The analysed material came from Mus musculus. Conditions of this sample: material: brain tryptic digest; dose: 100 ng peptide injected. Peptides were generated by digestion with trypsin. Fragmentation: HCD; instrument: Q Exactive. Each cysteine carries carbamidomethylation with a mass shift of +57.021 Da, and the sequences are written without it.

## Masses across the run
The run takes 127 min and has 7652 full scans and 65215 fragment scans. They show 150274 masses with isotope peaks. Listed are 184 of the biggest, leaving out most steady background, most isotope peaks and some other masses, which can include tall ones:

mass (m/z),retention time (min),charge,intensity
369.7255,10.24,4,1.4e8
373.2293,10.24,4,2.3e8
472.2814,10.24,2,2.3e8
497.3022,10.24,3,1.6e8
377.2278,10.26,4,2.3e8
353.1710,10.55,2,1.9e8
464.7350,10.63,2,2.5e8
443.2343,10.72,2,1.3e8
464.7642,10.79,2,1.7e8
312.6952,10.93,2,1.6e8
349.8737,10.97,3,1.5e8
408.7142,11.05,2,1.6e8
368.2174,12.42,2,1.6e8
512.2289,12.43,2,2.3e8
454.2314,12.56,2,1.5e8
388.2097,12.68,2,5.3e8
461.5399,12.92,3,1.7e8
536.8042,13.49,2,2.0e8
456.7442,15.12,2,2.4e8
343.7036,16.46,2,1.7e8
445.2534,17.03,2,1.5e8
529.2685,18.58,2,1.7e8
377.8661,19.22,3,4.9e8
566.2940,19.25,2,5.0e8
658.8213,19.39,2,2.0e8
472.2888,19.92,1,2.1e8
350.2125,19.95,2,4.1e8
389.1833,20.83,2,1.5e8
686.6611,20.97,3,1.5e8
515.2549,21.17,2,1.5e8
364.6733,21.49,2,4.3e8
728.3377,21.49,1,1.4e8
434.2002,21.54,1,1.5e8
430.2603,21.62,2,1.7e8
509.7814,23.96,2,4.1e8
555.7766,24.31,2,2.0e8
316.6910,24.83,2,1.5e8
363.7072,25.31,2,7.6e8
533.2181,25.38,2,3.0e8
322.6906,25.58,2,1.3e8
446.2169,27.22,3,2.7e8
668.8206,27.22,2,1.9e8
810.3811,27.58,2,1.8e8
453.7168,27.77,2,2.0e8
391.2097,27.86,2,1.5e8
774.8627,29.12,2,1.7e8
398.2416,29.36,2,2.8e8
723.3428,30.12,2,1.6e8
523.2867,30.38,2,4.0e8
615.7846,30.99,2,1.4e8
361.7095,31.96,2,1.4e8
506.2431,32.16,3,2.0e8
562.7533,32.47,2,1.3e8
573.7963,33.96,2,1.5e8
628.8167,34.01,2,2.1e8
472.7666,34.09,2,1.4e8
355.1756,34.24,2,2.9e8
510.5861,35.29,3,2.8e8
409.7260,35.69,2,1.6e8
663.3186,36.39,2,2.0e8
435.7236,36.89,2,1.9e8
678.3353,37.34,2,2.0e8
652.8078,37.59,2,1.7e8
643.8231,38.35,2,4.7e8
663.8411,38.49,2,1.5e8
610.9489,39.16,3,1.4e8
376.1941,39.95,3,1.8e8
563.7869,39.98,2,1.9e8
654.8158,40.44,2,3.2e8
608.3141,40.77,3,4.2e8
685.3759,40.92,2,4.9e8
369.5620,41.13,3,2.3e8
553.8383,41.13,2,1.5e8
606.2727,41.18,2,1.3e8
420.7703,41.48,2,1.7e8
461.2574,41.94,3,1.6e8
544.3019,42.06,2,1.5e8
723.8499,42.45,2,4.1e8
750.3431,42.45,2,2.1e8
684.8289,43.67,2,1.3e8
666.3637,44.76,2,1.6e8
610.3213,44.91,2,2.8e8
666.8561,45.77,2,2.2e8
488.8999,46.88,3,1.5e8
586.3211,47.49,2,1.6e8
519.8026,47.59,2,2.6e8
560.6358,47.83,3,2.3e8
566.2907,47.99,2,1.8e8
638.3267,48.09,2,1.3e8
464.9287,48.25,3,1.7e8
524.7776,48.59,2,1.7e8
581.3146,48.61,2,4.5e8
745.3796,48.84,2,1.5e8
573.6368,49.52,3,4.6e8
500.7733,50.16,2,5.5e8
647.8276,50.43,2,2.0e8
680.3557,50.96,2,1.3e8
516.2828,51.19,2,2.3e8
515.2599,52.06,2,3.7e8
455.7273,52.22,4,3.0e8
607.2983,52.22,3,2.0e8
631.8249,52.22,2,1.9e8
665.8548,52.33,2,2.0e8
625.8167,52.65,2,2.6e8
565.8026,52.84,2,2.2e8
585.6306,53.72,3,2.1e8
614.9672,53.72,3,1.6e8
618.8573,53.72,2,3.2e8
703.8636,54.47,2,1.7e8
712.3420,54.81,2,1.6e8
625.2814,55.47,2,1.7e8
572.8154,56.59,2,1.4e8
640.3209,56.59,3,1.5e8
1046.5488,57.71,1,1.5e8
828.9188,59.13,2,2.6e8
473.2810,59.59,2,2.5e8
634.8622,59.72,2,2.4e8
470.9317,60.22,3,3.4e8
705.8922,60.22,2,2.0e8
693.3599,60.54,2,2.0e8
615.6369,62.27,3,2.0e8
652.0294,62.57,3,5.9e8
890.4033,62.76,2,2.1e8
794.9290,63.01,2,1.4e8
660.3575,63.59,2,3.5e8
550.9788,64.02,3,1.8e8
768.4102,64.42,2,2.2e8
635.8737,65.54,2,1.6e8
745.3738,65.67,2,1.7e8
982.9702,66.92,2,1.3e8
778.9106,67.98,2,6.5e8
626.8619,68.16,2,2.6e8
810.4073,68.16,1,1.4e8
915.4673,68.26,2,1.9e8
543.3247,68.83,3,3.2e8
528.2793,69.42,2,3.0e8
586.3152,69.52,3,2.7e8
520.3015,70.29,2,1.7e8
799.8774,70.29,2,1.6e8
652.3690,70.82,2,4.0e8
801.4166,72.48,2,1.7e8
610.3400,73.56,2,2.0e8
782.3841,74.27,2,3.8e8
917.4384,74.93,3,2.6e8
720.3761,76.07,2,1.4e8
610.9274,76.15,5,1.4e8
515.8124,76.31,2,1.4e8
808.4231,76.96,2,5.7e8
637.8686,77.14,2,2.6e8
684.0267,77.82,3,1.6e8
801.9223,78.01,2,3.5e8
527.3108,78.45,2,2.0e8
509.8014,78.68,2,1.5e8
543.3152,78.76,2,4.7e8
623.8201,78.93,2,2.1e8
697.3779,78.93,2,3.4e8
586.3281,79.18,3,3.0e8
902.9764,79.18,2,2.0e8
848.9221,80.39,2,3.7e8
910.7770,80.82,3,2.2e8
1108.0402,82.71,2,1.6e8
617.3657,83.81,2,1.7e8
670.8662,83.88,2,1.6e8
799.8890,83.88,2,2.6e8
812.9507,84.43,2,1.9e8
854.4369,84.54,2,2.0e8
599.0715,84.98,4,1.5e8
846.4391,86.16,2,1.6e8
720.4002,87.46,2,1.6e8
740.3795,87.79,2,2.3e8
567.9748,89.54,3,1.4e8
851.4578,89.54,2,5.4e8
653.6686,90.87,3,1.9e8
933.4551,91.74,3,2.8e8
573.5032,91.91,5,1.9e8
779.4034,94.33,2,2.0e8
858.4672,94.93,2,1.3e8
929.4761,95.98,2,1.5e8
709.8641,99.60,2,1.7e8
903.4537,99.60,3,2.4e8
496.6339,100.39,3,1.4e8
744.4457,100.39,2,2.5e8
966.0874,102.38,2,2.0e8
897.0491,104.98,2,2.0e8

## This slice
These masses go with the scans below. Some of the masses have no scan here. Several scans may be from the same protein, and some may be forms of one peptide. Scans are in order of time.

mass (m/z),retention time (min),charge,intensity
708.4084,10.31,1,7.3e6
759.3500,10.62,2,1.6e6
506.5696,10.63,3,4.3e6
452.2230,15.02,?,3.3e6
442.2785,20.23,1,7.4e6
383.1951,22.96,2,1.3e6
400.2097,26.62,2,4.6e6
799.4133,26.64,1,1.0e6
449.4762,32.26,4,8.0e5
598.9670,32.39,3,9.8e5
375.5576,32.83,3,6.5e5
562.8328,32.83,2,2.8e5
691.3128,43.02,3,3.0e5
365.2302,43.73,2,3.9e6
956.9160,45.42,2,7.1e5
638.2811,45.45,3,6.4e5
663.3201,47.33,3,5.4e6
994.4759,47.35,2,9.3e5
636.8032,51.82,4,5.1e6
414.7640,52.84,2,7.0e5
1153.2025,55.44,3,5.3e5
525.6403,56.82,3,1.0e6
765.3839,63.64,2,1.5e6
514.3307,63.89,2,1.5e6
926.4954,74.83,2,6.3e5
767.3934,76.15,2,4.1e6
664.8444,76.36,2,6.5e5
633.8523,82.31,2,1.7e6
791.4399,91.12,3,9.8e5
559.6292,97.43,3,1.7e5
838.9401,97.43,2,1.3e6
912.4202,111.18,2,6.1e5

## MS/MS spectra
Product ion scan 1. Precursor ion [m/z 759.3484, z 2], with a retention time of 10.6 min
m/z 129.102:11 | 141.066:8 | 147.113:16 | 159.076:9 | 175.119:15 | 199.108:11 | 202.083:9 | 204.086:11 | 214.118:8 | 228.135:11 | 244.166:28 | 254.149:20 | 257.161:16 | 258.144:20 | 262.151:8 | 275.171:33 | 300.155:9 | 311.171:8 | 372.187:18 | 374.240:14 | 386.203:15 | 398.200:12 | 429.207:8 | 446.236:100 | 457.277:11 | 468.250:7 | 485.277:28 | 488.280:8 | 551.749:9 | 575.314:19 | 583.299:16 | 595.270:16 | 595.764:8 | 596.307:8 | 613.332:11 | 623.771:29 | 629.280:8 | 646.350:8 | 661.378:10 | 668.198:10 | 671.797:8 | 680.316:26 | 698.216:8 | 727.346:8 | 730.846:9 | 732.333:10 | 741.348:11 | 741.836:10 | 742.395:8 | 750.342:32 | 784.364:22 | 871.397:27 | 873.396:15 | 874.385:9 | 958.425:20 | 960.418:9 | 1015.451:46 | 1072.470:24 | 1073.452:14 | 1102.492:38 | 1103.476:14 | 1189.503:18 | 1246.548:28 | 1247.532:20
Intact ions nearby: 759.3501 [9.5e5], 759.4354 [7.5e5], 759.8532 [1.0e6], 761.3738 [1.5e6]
Peak annotations: 175.119 [y1]; 262.151 [y2]; 446.236 [y4]; 583.299 [y5]; 727.346 [y7]; 784.364 [y8]; 871.397 [y9]; 958.425 [y10]; 1015.451 [y11]; 1102.492 [y12]; 551.749 [y12^2]; 1189.503 [y13]; 595.270 [y13^2]; 1246.548 [y14]; 623.771 [y14^2]; 680.316 [y15^2]; 730.846 [y16^2]; 159.076 [b2]; 1072.470 [b13]; 429.207 [y4-NH3]; 671.797 [y15-NH3^2]; 141.066 [b2-H2O]; 254.149 [b3-H2O]; 311.171 [b4-H2O]; 398.200 [b5-H2O]; 629.280 [b8-H2O]; 244.166 [a3]; 750.342 [parent-H2O^2]; 202.083 [internal SGG]; 258.144 [internal LGS]
Potential peptides: {"GTLGSSGSSGGSHPSSR": 0.99}

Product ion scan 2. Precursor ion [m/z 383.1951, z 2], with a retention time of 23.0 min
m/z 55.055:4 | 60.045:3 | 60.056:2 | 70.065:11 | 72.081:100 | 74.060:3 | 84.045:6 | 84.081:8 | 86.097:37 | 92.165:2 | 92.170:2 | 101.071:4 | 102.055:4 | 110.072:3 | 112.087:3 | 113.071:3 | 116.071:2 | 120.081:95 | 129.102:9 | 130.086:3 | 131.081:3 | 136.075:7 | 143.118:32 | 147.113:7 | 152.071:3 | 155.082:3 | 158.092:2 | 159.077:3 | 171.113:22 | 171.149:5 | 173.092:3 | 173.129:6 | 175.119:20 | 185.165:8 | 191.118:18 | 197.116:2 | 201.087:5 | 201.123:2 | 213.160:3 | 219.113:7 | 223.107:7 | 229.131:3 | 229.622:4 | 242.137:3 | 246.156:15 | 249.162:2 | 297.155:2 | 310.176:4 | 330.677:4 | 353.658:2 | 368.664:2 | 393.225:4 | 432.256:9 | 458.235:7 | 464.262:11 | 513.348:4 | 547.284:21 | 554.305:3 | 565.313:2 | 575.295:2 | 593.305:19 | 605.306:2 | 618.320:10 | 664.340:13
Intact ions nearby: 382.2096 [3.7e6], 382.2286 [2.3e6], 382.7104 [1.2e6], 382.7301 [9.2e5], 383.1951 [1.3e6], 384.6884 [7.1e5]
Peak annotations: 175.119 [y1]; 246.156 [y2]; 393.225 [y3]; 464.262 [y4]; 593.305 [y5]; 297.155 [y5^2]; 664.340 [y6]; 173.092 [b2]; 158.092 [y1-NH3]; 229.131 [y2-NH3]; 575.295 [y5-H2O]; 155.082 [b2-H2O]; 74.060 [a1]; 84.045 [imm(E-H2O)]; 102.055 [imm(E)]; 112.087 [imm(R-NH3)]; 120.081 [imm(F)]
Potential peptides: {"TAEAFAR": 0.99}

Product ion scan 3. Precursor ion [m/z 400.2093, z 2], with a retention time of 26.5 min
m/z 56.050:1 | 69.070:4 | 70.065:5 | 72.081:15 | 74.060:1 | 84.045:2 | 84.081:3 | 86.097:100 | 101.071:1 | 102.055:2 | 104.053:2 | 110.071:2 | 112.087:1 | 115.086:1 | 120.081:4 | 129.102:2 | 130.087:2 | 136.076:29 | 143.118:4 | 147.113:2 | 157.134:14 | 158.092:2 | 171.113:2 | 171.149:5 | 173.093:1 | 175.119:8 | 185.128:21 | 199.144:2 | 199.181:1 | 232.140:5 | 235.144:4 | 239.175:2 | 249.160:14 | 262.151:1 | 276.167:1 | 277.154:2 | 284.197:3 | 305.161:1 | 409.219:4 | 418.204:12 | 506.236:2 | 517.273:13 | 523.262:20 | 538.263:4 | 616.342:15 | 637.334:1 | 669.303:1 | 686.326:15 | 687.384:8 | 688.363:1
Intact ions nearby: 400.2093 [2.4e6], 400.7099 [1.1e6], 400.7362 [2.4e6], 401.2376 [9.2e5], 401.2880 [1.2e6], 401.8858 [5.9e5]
Peak annotations: 175.119 [y1]; 262.151 [y2]; 409.219 [y3]; 523.262 [y5]; 686.326 [y6]; 277.154 [b2]; 538.263 [b5]; 158.092 [y1-NH3]; 506.236 [y5-NH3]; 669.303 [y6-NH3]; 249.160 [a2]; 86.097 [imm(L/I)]; 112.087 [imm(R-NH3)]; 120.081 [imm(F)]; 136.076 [imm(Y)]
Potential peptides: {"LYGGFSR": 0.95}

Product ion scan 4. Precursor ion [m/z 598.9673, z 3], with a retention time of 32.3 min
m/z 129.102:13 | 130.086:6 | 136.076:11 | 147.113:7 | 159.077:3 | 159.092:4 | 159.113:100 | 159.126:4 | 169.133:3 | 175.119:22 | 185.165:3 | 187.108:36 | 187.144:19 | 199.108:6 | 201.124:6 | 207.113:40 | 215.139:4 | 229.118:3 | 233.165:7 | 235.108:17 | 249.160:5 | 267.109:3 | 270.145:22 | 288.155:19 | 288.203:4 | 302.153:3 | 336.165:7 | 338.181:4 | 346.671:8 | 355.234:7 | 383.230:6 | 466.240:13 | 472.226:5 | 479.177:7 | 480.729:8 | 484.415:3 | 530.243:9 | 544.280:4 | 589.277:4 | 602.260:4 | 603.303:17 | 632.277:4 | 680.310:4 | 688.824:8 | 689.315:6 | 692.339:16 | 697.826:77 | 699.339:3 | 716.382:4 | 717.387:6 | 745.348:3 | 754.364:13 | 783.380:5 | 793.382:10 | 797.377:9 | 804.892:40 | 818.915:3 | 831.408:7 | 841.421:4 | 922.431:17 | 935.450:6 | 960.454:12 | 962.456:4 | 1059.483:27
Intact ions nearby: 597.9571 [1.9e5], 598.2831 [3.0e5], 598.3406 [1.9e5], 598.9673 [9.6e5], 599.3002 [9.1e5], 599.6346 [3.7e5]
Peak annotations: 175.119 [y1]; 466.240 [y3]; 692.339 [y5]; 346.671 [y5^2]; 793.382 [y6]; 922.431 [y7]; 1059.483 [y8]; 530.243 [y8^2]; 697.826 [y11^2]; 754.364 [y12^2]; 804.892 [y13^2]; 187.108 [b2]; 288.155 [b3]; 688.824 [y11-H2O^2]; 689.315 [y11-NH3^2]; 270.145 [b3-H2O]; 383.230 [b4-H2O]; 159.113 [a2]; 187.144 [internal TL-CO]; 199.108 [internal PT]; 201.124 [internal VT]; 215.139 [internal TL]; 267.109 [internal HE]; 336.165 [internal PTH]; 136.076 [imm(Y)]
Potential peptides: {"SVTLPTHHETPEYQR": 0.99}
Further peaks fit a co-eluting peptide: SFEDIHQYR, charge 2, m/z 597.78; its peaks: 235.108 [b2]; 338.181 [y2]; 479.177 [b4]; 603.303 [y4]; 716.382 [y5]; 831.408 [y6]; 960.454 [y7]

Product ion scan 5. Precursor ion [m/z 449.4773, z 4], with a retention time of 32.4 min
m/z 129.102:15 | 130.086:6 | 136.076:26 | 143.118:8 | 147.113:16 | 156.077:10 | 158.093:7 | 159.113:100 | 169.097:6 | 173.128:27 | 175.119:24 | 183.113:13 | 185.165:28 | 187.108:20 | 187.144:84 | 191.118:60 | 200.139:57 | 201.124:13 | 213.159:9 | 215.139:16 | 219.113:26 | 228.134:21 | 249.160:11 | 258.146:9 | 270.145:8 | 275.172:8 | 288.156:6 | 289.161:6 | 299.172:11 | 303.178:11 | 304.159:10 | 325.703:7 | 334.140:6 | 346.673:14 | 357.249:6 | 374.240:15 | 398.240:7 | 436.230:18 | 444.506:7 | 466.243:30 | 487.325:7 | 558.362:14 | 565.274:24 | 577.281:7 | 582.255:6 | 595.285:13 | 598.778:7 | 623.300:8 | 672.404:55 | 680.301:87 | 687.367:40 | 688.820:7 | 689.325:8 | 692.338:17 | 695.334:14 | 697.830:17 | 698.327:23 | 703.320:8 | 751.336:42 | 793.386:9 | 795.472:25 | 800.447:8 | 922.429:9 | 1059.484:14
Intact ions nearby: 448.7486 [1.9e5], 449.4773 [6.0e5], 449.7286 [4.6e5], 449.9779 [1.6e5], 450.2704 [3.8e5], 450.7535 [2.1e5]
Same neutral mass as scan 4, at another charge and at about the same time. Recurring here: that scan's y1, y3, y5, y5^2, y6, y7, y8 and y11^2.
Peak annotations: 175.119 [y1]; 303.178 [y2]; 466.243 [y3]; 595.285 [y4]; 692.338 [y5]; 346.673 [y5^2]; 793.386 [y6]; 922.429 [y7]; 1059.484 [y8]; 598.778 [y9^2]; 697.830 [y11^2]; 187.108 [b2]; 288.156 [b3]; 158.093 [y1-NH3]; 688.820 [y11-H2O^2]; 169.097 [b2-H2O]; 270.145 [b3-H2O]; 159.113 [a2]; 703.320 [internal PTHHET]; 136.076 [imm(Y)]; 689.325 [y11-H2O^2 M+1]; 698.327 [y11^2 M+1]
Potential peptides: {"SVTLPTHHETPEYQR": 0.99}

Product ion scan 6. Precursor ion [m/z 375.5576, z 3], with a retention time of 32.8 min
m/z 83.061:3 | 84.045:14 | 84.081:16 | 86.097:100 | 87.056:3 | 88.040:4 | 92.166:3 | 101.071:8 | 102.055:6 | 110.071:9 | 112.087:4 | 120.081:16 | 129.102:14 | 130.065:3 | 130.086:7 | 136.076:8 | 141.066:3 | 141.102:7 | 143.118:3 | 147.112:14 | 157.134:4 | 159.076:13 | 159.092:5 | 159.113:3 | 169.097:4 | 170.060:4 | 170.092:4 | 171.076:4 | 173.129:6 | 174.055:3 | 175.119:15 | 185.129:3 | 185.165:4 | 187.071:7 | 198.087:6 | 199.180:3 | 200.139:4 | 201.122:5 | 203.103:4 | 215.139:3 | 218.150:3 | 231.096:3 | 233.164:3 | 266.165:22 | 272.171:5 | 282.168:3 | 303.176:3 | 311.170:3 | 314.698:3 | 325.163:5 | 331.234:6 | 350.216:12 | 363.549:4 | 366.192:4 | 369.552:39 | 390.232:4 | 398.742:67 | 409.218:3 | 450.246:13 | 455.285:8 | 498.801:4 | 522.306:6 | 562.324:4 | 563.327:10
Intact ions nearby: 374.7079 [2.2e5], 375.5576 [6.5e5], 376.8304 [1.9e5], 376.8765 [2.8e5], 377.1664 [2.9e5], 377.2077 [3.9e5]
Peak annotations: 175.119 [y1]; 272.171 [y2]; 314.698 [y5^2]; 350.216 [y6^2]; 398.742 [y7^2]; 266.165 [y7^3]; 455.285 [y8^2]; 498.801 [y9^2]; 390.232 [y7-NH3^2]; 198.087 [b2-H2O]; 311.170 [b3-H2O]; 101.071 [a1]; 369.552 [parent-H2O^3]; 141.066 [internal AS-H2O]; 141.102 [internal PA-CO]; 159.076 [internal AS]; 169.097 [internal PA]; 173.129 [internal SL-CO]; 201.122 [internal SL]; 84.045 [imm(Q-NH3)]; 86.097 [imm(L/I)]; 112.087 [imm(R-NH3)]
Potential peptides: {"QSLPASIRPR": 0.99}

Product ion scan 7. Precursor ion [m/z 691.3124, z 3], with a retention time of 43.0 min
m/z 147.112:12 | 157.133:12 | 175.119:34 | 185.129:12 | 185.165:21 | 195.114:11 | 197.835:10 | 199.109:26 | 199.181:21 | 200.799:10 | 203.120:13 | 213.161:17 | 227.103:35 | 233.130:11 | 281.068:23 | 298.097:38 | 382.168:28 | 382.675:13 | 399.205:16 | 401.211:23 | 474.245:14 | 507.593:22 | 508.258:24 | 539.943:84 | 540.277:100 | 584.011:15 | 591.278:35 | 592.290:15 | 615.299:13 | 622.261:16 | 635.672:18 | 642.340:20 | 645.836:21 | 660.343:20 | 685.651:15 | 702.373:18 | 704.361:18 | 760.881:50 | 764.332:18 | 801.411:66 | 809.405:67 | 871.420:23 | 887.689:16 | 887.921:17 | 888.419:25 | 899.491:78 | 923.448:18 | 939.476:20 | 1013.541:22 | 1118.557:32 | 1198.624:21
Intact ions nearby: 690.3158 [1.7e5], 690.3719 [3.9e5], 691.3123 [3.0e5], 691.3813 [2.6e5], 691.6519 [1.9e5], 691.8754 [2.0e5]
Peak annotations: 175.119 [y1]; 591.278 [y5]; 704.361 [y6]; 801.411 [y7]; 401.211 [y7^2]; 1118.557 [y10]; 887.921 [y15^2]; 592.290 [y15^3]; 298.097 [b2]; 685.651 [parent-NH3^3]; 888.419 [y15^2 M+1]
Potential peptides: {"CHLQDHYGPYPLAESER": 0.90}

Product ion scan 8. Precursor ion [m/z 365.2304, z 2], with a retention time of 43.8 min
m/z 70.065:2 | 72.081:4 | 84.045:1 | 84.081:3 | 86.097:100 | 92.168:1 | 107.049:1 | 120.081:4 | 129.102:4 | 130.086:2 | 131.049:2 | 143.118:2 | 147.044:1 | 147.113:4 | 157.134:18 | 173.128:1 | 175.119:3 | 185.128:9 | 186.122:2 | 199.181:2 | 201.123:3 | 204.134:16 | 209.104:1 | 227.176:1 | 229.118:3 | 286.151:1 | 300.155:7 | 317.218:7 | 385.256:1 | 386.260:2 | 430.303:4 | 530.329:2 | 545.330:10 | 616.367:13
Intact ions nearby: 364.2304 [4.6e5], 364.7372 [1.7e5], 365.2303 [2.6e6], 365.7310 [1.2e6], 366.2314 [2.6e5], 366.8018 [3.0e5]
Peak annotations: 147.113 [y1]; 204.134 [y2]; 317.218 [y3]; 430.303 [y4]; 545.330 [y5]; 616.367 [y6]; 185.128 [b2]; 300.155 [b3]; 129.102 [y1-H2O]; 130.086 [y1-NH3]; 157.134 [a2]; 199.181 [internal LL-CO]; 201.123 [internal DL-CO]; 227.176 [internal LL]; 229.118 [internal DL]; 84.081 [imm(K-NH3)]; 86.097 [imm(L/I)]
Potential peptides: {"LADLLGK": 0.99}

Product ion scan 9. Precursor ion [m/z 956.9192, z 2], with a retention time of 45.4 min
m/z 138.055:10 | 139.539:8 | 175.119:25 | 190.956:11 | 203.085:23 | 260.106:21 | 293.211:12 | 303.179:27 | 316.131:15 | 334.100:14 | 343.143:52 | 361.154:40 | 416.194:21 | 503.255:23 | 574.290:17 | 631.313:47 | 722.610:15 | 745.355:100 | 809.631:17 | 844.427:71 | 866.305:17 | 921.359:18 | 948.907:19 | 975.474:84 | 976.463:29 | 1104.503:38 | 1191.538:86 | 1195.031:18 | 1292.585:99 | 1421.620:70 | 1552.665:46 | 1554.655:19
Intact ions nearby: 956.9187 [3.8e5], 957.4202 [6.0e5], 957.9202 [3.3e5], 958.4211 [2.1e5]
Peak annotations: 175.119 [y1]; 303.179 [y2]; 503.255 [y4]; 574.290 [y5]; 631.313 [y6]; 745.355 [y7]; 844.427 [y8]; 975.474 [y9]; 1104.503 [y10]; 1191.538 [y11]; 1292.585 [y12]; 1421.620 [y13]; 1552.665 [y14]; 203.085 [b2]; 260.106 [b3]; 361.154 [b4]; 343.143 [b4-H2O]
Potential peptides: {"MAGTMETSEMVNGAAEQR": 0.99}

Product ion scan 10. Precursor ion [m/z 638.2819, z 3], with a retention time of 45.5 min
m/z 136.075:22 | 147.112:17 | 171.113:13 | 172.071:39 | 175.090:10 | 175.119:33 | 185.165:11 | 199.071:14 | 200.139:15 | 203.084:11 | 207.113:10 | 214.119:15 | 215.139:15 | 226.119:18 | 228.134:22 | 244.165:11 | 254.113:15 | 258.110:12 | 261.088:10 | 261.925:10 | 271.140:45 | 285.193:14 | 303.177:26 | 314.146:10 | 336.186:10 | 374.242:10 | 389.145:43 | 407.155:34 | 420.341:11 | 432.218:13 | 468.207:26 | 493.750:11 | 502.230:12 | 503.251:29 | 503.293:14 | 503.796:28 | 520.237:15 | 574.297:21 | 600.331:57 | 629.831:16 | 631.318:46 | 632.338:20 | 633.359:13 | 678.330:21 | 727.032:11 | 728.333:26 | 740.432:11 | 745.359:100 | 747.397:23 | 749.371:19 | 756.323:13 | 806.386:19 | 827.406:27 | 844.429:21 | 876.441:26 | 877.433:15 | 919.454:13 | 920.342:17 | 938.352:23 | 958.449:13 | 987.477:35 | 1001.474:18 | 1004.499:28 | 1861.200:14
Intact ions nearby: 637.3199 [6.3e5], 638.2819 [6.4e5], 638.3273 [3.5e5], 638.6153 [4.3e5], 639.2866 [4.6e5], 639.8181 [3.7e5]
Same neutral mass as scan 9, at another charge and at about the same time. Recurring here: that scan's b2, y1, y2, y4, y5, y6, y7 and y8.
Peak annotations: 175.119 [y1]; 303.177 [y2]; 432.218 [y3]; 503.251 [y4]; 574.297 [y5]; 631.318 [y6]; 745.359 [y7]; 844.429 [y8]; 203.084 [b2]; 938.352 [b9]; 728.333 [y7-NH3]; 827.406 [y8-NH3]; 958.449 [y9-NH3]; 920.342 [b9-H2O]; 175.090 [a2]; 271.140 [internal VNG]; 314.146 [internal NGAA]
Potential peptides: {"MAGTMETSEMVNGAAEQR": 0.99}

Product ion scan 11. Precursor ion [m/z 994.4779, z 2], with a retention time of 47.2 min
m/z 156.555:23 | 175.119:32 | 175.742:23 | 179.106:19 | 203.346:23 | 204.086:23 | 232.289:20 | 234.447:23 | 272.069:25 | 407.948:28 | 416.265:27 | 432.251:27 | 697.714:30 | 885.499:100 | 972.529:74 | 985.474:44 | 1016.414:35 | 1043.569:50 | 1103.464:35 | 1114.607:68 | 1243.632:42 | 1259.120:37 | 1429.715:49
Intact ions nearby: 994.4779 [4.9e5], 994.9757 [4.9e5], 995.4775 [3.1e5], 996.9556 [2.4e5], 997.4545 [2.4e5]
Peak annotations: 175.119 [y1]; 416.265 [y3]; 885.499 [y7]; 972.529 [y8]; 1043.569 [y9]; 1114.607 [y10]; 1243.632 [y11]; 1429.715 [y13]; 1016.414 [b10]; 1103.464 [b11]; 985.474 [parent-H2O^2]
Potential peptides: {"GKEDEGEEAASPMLQIQR": 0.90}

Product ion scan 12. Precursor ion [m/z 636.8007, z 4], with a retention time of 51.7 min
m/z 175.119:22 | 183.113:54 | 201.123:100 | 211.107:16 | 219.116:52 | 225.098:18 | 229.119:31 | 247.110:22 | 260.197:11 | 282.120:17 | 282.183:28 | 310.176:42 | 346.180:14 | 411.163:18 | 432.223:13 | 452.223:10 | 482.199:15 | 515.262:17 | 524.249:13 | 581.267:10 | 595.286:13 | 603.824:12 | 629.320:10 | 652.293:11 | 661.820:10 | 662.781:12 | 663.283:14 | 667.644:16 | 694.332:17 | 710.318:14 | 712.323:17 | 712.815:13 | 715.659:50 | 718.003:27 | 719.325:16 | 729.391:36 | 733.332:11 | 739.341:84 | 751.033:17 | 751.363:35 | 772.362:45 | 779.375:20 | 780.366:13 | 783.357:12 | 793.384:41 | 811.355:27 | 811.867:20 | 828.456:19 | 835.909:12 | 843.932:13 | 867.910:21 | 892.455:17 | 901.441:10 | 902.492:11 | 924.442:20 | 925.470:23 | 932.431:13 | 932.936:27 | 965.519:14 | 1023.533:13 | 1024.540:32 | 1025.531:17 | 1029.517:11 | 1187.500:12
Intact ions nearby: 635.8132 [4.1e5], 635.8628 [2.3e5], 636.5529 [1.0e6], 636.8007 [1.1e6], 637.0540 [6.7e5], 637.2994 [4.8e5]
Peak annotations: 175.119 [y1]; 432.223 [y3]; 793.384 [y6]; 892.455 [y7]; 1029.517 [y8]; 515.262 [y8^2]; 867.910 [y14^2]; 932.431 [y15^2]; 667.644 [y16^3]; 715.659 [y18^3]; 739.341 [y19^3]; 772.362 [y20^3]; 229.119 [b2]; 729.391 [y6-CH4SO]; 828.456 [y7-CH4SO]; 965.519 [y8-CH4SO]; 710.318 [y11-NH3^2]; 835.909 [y14-CH4SO^2]; 211.107 [b2-H2O]; 310.176 [b3-H2O]; 201.123 [a2]; 225.098 [internal SH]; 282.120 [internal GSH]; 411.163 [internal GSHE]; 932.936 [y15^2 M+1]
Potential peptides: {"EVVAGSHELGQDYEHVTM[Oxidation]LQER with an M+1 precursor": 0.80, "EVVAGSHELGQ[Deamidated]DYEHVTM[Oxidation]LQER": 0.05}
Deamidation and a 13C precursor both add about 1 Da.

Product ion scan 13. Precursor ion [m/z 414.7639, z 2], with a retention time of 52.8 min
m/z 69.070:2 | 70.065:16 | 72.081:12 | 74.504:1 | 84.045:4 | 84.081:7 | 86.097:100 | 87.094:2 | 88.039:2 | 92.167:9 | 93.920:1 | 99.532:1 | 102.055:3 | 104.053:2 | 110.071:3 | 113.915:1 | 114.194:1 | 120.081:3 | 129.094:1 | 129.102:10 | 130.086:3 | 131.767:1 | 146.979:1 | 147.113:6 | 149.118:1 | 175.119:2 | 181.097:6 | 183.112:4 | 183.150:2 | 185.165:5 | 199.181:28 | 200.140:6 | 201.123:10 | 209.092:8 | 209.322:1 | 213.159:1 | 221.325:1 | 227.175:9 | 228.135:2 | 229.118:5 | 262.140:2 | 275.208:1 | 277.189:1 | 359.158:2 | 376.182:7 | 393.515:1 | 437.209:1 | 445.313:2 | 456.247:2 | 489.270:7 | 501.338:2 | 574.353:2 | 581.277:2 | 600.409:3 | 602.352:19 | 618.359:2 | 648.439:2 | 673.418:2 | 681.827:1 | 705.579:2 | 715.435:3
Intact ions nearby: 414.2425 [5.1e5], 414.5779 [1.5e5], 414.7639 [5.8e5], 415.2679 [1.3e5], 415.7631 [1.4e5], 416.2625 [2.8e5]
Peak annotations: 147.113 [y1]; 262.140 [y2]; 376.182 [y3]; 489.270 [y4]; 602.352 [y5]; 715.435 [y6]; 227.175 [b2]; 129.102 [y1-H2O]; 130.086 [y1-NH3]; 359.158 [y3-NH3]; 199.181 [a2]; 200.140 [internal LN-CO]; 228.135 [internal LN]; 456.247 [internal LLND]; 84.081 [imm(K-NH3)]; 86.097 [imm(L/I)]; 88.039 [imm(D)]
Potential peptides: {"LLLLNDK": 0.99}

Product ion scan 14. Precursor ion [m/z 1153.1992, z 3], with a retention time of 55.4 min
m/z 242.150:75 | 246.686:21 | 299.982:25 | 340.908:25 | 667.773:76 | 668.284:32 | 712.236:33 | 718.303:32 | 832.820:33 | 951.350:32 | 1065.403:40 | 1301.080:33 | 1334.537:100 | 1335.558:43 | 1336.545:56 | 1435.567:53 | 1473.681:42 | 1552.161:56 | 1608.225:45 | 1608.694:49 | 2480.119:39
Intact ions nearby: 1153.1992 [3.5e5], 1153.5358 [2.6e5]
Peak annotations: 712.236 [y5]; 951.350 [y8]; 1065.403 [y10]; 1334.537 [y13]; 667.773 [y13^2]; 1435.567 [y14]; 718.303 [y14^2]; 1301.080 [y26^2]; 1552.161 [y31^2]; 1608.694 [y32^2]; 242.150 [b2]; 1473.681 [b15]
Potential peptides: {"LQLGTSQEGQ[Deamidated]GQTGSHGELLTPTAGGPAAGCCCR": 0.30, "LQLGTSQEGQGQTGSHGELLTPTAGGPAAGCCCR with an M+1 precursor": 0.25, "LQLGTSQEGQGQ[Deamidated]TGSHGELLTPTAGGPAAGCCCR": 0.25, "LQLGTSQ[Deamidated]EGQGQTGSHGELLTPTAGGPAAGCCCR": 0.05}

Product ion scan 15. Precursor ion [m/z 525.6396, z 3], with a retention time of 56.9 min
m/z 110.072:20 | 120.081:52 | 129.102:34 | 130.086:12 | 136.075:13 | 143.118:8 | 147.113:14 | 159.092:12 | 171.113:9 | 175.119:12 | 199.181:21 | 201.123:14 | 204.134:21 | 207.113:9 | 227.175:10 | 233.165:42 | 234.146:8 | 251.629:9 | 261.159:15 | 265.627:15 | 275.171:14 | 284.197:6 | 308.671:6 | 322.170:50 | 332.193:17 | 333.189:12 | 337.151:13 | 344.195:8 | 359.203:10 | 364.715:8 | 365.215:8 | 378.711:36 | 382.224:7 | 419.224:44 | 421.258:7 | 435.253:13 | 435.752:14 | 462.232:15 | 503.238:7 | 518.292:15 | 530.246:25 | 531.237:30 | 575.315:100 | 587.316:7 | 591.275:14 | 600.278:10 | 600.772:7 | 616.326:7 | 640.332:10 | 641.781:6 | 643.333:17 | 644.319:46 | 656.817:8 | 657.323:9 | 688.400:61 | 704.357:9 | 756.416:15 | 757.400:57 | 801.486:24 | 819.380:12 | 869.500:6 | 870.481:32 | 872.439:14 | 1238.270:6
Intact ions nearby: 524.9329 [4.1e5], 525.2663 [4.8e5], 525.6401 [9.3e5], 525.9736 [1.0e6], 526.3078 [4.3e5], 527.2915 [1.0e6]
Peak annotations: 147.113 [y1]; 204.134 [y2]; 275.171 [y3]; 332.193 [y4]; 419.224 [y5]; 518.292 [y6]; 575.315 [y7]; 688.400 [y8]; 801.486 [y9]; 129.102 [y1-H2O]; 130.086 [y1-NH3]; 337.151 [b3-NH3]; 530.246 [b5-H2O]; 531.237 [b5-NH3]; 265.627 [b5-H2O^2]; 643.333 [b6-H2O]; 644.319 [b6-NH3]; 322.170 [b6-H2O^2]; 756.416 [b7-H2O]; 757.400 [b7-NH3]; 378.711 [b7-H2O^2]; 869.500 [b8-H2O]; 870.481 [b8-NH3]; 435.253 [b8-H2O^2]; 143.118 [internal IG-CO]; 171.113 [internal IG]; 199.181 [internal LL-CO]; 227.175 [internal LL]; 284.197 [internal LIG]; 421.258 [internal GHLL]; 110.072 [imm(H)]
Potential peptides: {"QPQGHLLLIGVSGAGK": 0.99}

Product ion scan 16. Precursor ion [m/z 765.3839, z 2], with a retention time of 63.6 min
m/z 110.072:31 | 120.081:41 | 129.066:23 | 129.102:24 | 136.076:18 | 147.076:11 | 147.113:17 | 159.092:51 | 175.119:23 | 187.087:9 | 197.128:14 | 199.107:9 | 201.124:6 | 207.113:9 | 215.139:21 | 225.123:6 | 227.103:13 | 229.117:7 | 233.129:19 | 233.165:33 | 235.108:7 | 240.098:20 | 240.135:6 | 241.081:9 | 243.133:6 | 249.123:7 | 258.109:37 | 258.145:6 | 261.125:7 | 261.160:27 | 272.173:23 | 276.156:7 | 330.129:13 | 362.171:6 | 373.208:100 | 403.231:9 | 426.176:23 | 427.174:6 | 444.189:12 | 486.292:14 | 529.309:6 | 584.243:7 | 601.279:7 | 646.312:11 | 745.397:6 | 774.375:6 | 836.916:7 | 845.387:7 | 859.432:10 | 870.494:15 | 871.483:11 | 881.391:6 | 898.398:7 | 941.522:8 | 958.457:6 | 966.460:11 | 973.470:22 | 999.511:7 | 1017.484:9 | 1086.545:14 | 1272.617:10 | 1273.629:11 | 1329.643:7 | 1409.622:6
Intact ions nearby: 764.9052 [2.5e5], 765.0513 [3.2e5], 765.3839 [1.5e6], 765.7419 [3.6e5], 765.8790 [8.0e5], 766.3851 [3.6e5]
Peak annotations: 147.113 [y1]; 276.156 [y2]; 373.208 [y3]; 486.292 [y4]; 745.397 [y6]; 859.432 [y7]; 973.470 [y8]; 258.109 [b2]; 444.189 [b3]; 129.102 [y1-H2O]; 258.145 [y2-H2O]; 240.098 [b2-H2O]; 241.081 [b2-NH3]; 426.176 [b3-H2O]; 898.398 [b7-H2O]; 159.092 [imm(W)]
Potential peptides: {"EQWLNNMQIPEK": 0.90}

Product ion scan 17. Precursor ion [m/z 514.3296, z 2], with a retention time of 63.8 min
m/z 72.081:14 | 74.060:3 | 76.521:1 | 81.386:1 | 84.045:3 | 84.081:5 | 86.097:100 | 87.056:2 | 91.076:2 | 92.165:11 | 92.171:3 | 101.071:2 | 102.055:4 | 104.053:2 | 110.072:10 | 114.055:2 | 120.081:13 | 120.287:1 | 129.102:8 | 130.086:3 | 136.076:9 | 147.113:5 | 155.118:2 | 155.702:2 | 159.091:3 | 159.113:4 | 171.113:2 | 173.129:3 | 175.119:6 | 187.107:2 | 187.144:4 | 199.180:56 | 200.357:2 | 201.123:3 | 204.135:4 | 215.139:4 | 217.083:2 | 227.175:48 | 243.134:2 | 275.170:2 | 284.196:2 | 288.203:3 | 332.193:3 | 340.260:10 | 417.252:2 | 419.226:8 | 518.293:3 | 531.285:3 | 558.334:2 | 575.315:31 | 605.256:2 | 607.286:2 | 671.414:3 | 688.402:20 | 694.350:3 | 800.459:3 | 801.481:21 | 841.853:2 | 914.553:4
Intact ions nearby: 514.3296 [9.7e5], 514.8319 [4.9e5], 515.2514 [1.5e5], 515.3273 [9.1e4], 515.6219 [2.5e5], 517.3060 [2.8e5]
Compared with scan 15, this peptide measures about 547.25 Da lighter. Recurring here: that scan's y2, y3, y4, y5, y6, y7, y8 and y9.
Peak annotations: 147.113 [y1]; 204.135 [y2]; 275.170 [y3]; 332.193 [y4]; 419.226 [y5]; 518.293 [y6]; 575.315 [y7]; 688.402 [y8]; 801.481 [y9]; 227.175 [b2]; 340.260 [b3]; 129.102 [y1-H2O]; 130.086 [y1-NH3]; 187.107 [y2-NH3]; 199.180 [a2]; 171.113 [internal IG]; 284.196 [internal LIG]; 72.081 [imm(V)]; 84.081 [imm(K-NH3)]; 86.097 [imm(L/I)]
Potential peptides: {"LLLIGVSGAGK": 0.99}

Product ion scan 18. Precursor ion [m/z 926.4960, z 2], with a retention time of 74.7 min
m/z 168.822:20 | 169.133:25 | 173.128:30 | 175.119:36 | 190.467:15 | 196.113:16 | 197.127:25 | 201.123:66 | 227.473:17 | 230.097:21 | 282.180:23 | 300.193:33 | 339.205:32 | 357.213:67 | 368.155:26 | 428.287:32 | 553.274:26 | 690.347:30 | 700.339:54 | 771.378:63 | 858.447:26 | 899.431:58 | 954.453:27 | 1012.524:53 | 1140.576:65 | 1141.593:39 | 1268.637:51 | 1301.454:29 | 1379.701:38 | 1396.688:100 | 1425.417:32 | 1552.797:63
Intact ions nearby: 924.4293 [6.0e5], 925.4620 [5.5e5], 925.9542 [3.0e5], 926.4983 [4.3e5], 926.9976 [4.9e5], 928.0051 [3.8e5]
Peak annotations: 175.119 [y1]; 553.274 [y4]; 700.339 [y5]; 771.378 [y6]; 899.431 [y7]; 1012.524 [y8]; 1140.576 [y9]; 1268.637 [y10]; 1396.688 [y11]; 1552.797 [y13]; 201.123 [b2]; 300.193 [b3]; 357.213 [b4]; 690.347 [y11-NH3^2]; 282.180 [b3-H2O]; 339.205 [b4-H2O]; 173.128 [a2]
Potential peptides: {"SLVGVQQQLQAFNTYR": 0.99}

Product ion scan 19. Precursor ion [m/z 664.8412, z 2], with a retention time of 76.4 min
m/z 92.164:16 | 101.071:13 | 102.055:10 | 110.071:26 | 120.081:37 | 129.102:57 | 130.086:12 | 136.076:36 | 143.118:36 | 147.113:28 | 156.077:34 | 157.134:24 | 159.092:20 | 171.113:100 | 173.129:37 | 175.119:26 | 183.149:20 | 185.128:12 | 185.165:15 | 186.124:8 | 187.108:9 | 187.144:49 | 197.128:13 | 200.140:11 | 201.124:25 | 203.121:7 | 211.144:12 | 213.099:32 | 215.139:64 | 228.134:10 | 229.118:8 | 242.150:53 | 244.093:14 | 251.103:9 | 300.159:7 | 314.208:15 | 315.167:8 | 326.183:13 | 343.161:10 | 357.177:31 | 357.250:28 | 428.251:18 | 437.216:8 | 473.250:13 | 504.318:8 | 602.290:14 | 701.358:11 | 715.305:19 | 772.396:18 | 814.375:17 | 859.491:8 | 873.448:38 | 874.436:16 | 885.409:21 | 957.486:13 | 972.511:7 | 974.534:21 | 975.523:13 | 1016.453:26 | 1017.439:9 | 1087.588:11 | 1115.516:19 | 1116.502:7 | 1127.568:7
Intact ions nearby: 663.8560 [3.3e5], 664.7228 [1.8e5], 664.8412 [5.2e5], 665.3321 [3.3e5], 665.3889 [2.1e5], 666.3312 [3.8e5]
Peak annotations: 156.077 [y1]; 213.099 [y2]; 326.183 [y3]; 473.250 [y4]; 602.290 [y5]; 701.358 [y6]; 772.396 [y7]; 873.448 [y8]; 972.511 [y9]; 171.113 [b2]; 242.150 [b3]; 357.177 [b4]; 143.118 [a2]; 244.093 [internal GAD]; 343.161 [internal GADV]; 102.055 [imm(E)]; 110.071 [imm(H)]; 120.081 [imm(F)]
Potential peptides: {"LGADVTAVEFLGH": 0.99}

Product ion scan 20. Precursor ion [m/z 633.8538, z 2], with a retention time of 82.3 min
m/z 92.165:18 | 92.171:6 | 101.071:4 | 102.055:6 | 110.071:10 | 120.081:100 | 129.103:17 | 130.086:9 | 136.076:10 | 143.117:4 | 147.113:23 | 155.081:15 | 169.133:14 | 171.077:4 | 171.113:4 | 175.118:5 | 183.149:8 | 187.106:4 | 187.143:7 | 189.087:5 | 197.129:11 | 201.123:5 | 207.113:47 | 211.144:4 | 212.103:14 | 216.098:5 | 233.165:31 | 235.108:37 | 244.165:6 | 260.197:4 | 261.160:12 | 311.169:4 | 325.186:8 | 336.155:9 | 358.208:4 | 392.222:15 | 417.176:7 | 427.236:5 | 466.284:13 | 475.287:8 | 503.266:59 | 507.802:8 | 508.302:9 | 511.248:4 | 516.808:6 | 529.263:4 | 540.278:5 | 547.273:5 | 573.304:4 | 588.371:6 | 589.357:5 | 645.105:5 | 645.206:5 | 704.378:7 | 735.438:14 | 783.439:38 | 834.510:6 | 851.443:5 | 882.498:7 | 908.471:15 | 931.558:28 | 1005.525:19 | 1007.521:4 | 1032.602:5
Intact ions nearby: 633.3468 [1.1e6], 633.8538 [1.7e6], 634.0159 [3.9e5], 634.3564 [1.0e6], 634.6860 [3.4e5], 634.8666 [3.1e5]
Peak annotations: 147.113 [y1]; 260.197 [y2]; 475.287 [y5]; 588.371 [y6]; 735.438 [y7]; 834.510 [y8]; 931.558 [y9]; 466.284 [y9^2]; 1032.602 [y10]; 516.808 [y10^2]; 235.108 [b2]; 336.155 [b3]; 1007.521 [b10]; 129.103 [y1-H2O]; 130.086 [y1-NH3]; 507.802 [y10-H2O^2]; 207.113 [a2]; 143.117 [internal LG-CO]; 169.133 [internal PV-CO]; 171.113 [internal LG]; 197.129 [internal PV]; 216.098 [internal GSA]; 233.165 [internal FL-CO]; 261.160 [internal FL]; 120.081 [imm(F)]; 508.302 [y10-H2O^2 M+1]
Potential peptides: {"SFTPVFLGSALK": 0.90}

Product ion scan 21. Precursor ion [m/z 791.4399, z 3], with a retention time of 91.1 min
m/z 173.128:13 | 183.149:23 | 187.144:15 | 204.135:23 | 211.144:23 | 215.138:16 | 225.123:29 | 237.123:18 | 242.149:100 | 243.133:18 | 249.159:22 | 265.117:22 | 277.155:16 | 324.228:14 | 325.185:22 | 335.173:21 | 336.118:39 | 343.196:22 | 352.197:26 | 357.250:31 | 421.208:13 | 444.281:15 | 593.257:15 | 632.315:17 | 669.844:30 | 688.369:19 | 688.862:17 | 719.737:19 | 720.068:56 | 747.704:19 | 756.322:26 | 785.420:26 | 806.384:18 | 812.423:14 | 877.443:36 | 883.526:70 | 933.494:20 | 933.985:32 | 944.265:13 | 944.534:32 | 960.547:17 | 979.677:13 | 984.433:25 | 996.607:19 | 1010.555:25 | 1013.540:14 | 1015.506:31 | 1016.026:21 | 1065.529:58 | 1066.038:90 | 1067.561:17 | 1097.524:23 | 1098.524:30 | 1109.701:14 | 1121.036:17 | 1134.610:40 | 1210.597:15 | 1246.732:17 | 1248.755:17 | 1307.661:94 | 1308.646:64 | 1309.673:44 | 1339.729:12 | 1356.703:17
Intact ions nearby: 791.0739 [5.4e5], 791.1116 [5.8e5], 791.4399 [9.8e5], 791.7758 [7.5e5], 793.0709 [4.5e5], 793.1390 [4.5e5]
Peak annotations: 357.250 [y3]; 444.281 [y4]; 883.526 [y8]; 996.607 [y9]; 1109.701 [y10]; 1246.732 [y11]; 960.547 [y17^2]; 215.138 [b2]; 352.197 [b3]; 632.315 [b11^2]; 688.862 [b12^2]; 187.144 [a2]; 785.420 [parent-H2O^3]
Potential peptides: {"TLHTTASN[Deamidated]WLHLIPQTLSPLK": 0.70, "TLHTTASNWLHLIPQTLSPLK with an M+1 precursor": 0.10}
Deamidation and a 13C precursor both add about 1 Da.

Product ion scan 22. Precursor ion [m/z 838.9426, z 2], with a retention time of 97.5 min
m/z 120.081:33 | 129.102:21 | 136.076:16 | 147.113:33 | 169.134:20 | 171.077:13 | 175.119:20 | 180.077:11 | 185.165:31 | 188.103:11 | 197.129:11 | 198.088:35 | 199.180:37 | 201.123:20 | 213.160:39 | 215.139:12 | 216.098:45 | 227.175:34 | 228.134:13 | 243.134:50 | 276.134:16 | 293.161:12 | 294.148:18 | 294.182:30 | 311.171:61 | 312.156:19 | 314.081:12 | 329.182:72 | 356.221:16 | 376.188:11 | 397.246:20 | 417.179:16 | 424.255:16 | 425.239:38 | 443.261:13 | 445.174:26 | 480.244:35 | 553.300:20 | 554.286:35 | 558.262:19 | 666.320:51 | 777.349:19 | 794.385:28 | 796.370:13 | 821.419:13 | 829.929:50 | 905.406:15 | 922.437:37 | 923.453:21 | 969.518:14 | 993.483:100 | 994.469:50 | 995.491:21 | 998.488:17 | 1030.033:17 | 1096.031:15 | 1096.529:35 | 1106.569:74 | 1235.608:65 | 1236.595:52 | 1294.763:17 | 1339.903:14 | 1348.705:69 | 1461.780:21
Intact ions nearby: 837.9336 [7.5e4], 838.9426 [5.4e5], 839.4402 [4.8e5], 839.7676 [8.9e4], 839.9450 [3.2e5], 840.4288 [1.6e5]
Peak annotations: 147.113 [y1]; 294.182 [y2]; 480.244 [y4]; 666.320 [y5]; 794.385 [y6]; 922.437 [y7]; 993.483 [y8]; 1106.569 [y9]; 1235.608 [y10]; 1348.705 [y11]; 1461.780 [y12]; 216.098 [b2]; 329.182 [b3]; 129.102 [y1-H2O]; 777.349 [y6-NH3]; 905.406 [y7-NH3]; 198.088 [b2-H2O]; 311.171 [b3-H2O]; 312.156 [b3-NH3]; 424.255 [b4-H2O]; 425.239 [b4-NH3]; 553.300 [b5-H2O]; 554.286 [b5-NH3]; 188.103 [a2]; 829.929 [parent-H2O^2]; 199.180 [internal IL-CO]; 201.123 [internal SI]; 215.139 [internal LE-CO]; 227.175 [internal IL]; 243.134 [internal LE]; 356.221 [internal ILE]; 120.081 [imm(F)]
Potential peptides: {"QSILELAQQWGEFK": 0.99}

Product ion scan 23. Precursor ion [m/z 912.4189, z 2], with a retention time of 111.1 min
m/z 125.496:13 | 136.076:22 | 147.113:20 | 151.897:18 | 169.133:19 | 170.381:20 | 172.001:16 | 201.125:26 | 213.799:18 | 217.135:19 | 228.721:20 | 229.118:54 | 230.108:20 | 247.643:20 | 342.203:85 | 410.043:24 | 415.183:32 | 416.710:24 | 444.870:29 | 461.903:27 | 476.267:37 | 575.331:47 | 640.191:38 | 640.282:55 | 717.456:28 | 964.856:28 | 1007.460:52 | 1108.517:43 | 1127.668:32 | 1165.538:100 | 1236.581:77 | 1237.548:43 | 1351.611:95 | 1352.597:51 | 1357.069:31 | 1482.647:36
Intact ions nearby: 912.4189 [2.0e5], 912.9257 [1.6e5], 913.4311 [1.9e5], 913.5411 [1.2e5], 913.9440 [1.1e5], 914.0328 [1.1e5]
Peak annotations: 476.267 [y4]; 575.331 [y5]; 1007.460 [y9]; 1108.517 [y10]; 1165.538 [y11]; 1236.581 [y12]; 1351.611 [y13]; 1482.647 [y14]; 229.118 [b2]; 342.203 [b3]; 201.125 [a2]
Potential peptides: {"LDLMDAGTDAMDVLMGR": 0.99}

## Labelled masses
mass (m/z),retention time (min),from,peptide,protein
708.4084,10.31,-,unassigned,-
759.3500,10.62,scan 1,GTLGSSGSSGGSHPSSR,a variant or close relative of Abi2
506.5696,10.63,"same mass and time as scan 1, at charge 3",GTLGSSGSSGGSHPSSR,a variant or close relative of Abi2
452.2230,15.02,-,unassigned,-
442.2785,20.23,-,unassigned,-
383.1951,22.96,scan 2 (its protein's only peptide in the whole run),TAEAFAR,Ranbp9 (rests on one peptide)
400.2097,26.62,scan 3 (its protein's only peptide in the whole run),LYGGFSR,Dnajc13 (rests on one peptide)
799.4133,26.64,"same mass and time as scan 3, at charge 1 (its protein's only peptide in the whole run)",LYGGFSR,Dnajc13 (rests on one peptide)
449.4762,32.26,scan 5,SVTLPTHHETPEYQR,Acot11
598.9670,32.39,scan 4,SVTLPTHHETPEYQR,Acot11
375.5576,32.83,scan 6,QSLPASIRPR,Map7d1
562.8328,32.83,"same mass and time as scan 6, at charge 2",QSLPASIRPR,Map7d1
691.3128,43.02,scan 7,CHLQDHYGPYPLAESER,Cnksr2
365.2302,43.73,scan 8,LADLLGK,Dync1h1
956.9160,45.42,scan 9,MAGTMETSEMVNGAAEQR,Sptbn1
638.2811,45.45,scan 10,MAGTMETSEMVNGAAEQR,Sptbn1
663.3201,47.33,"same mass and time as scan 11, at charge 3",GKEDEGEEAASPMLQIQR,Dync1h1
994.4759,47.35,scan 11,GKEDEGEEAASPMLQIQR,Dync1h1
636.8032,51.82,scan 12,EVVAGSHELGQDYEHVTM[Oxidation]LQER with an M+1 precursor (uncertain),Sptbn1
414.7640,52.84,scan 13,LLLLNDK,Kif5c
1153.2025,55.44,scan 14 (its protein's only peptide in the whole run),LQLGTSQEGQ[Deamidated]GQTGSHGELLTPTAGGPAAGCCCR (modification uncertain),Camk1 (rests on one peptide)
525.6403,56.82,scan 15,QPQGHLLLIGVSGAGK,Dync1h1
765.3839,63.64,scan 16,EQWLNNMQIPEK,Sptbn1
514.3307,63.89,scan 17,LLLIGVSGAGK,Dync1h1
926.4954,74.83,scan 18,SLVGVQQQLQAFNTYR,Sptbn1
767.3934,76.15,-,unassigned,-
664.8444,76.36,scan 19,LGADVTAVEFLGH,Dld
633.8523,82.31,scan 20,SFTPVFLGSALK,Gfm1
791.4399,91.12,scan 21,TLHTTASN[Deamidated]WLHLIPQTLSPLK (uncertain),"Dync1h1, if the peptide is right"
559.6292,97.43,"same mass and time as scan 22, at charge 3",QSILELAQQWGEFK,Bcat1
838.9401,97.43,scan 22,QSILELAQQWGEFK,Bcat1
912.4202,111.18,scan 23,LDLMDAGTDAMDVLMGR,Dnm1l

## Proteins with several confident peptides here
- Scans 8, 11, 15 and 17: 4 peptides of Cytoplasmic dynein 1 heavy chain 1 (Dync1h1, Q9JHU4). These scans cover residues 1602-1608, 2398-2415 and 2926-2941 of its 4644 residues. Scan 21 may belong here too.
- Scans 9, 10, 12, 16 and 18: 4 peptides of Spectrin beta chain, non-erythrocytic 1 (Sptbn1, Q62261). These scans cover residues 333-348, 869-880, 1718-1739 and 2140-2157 of its 2363 residues.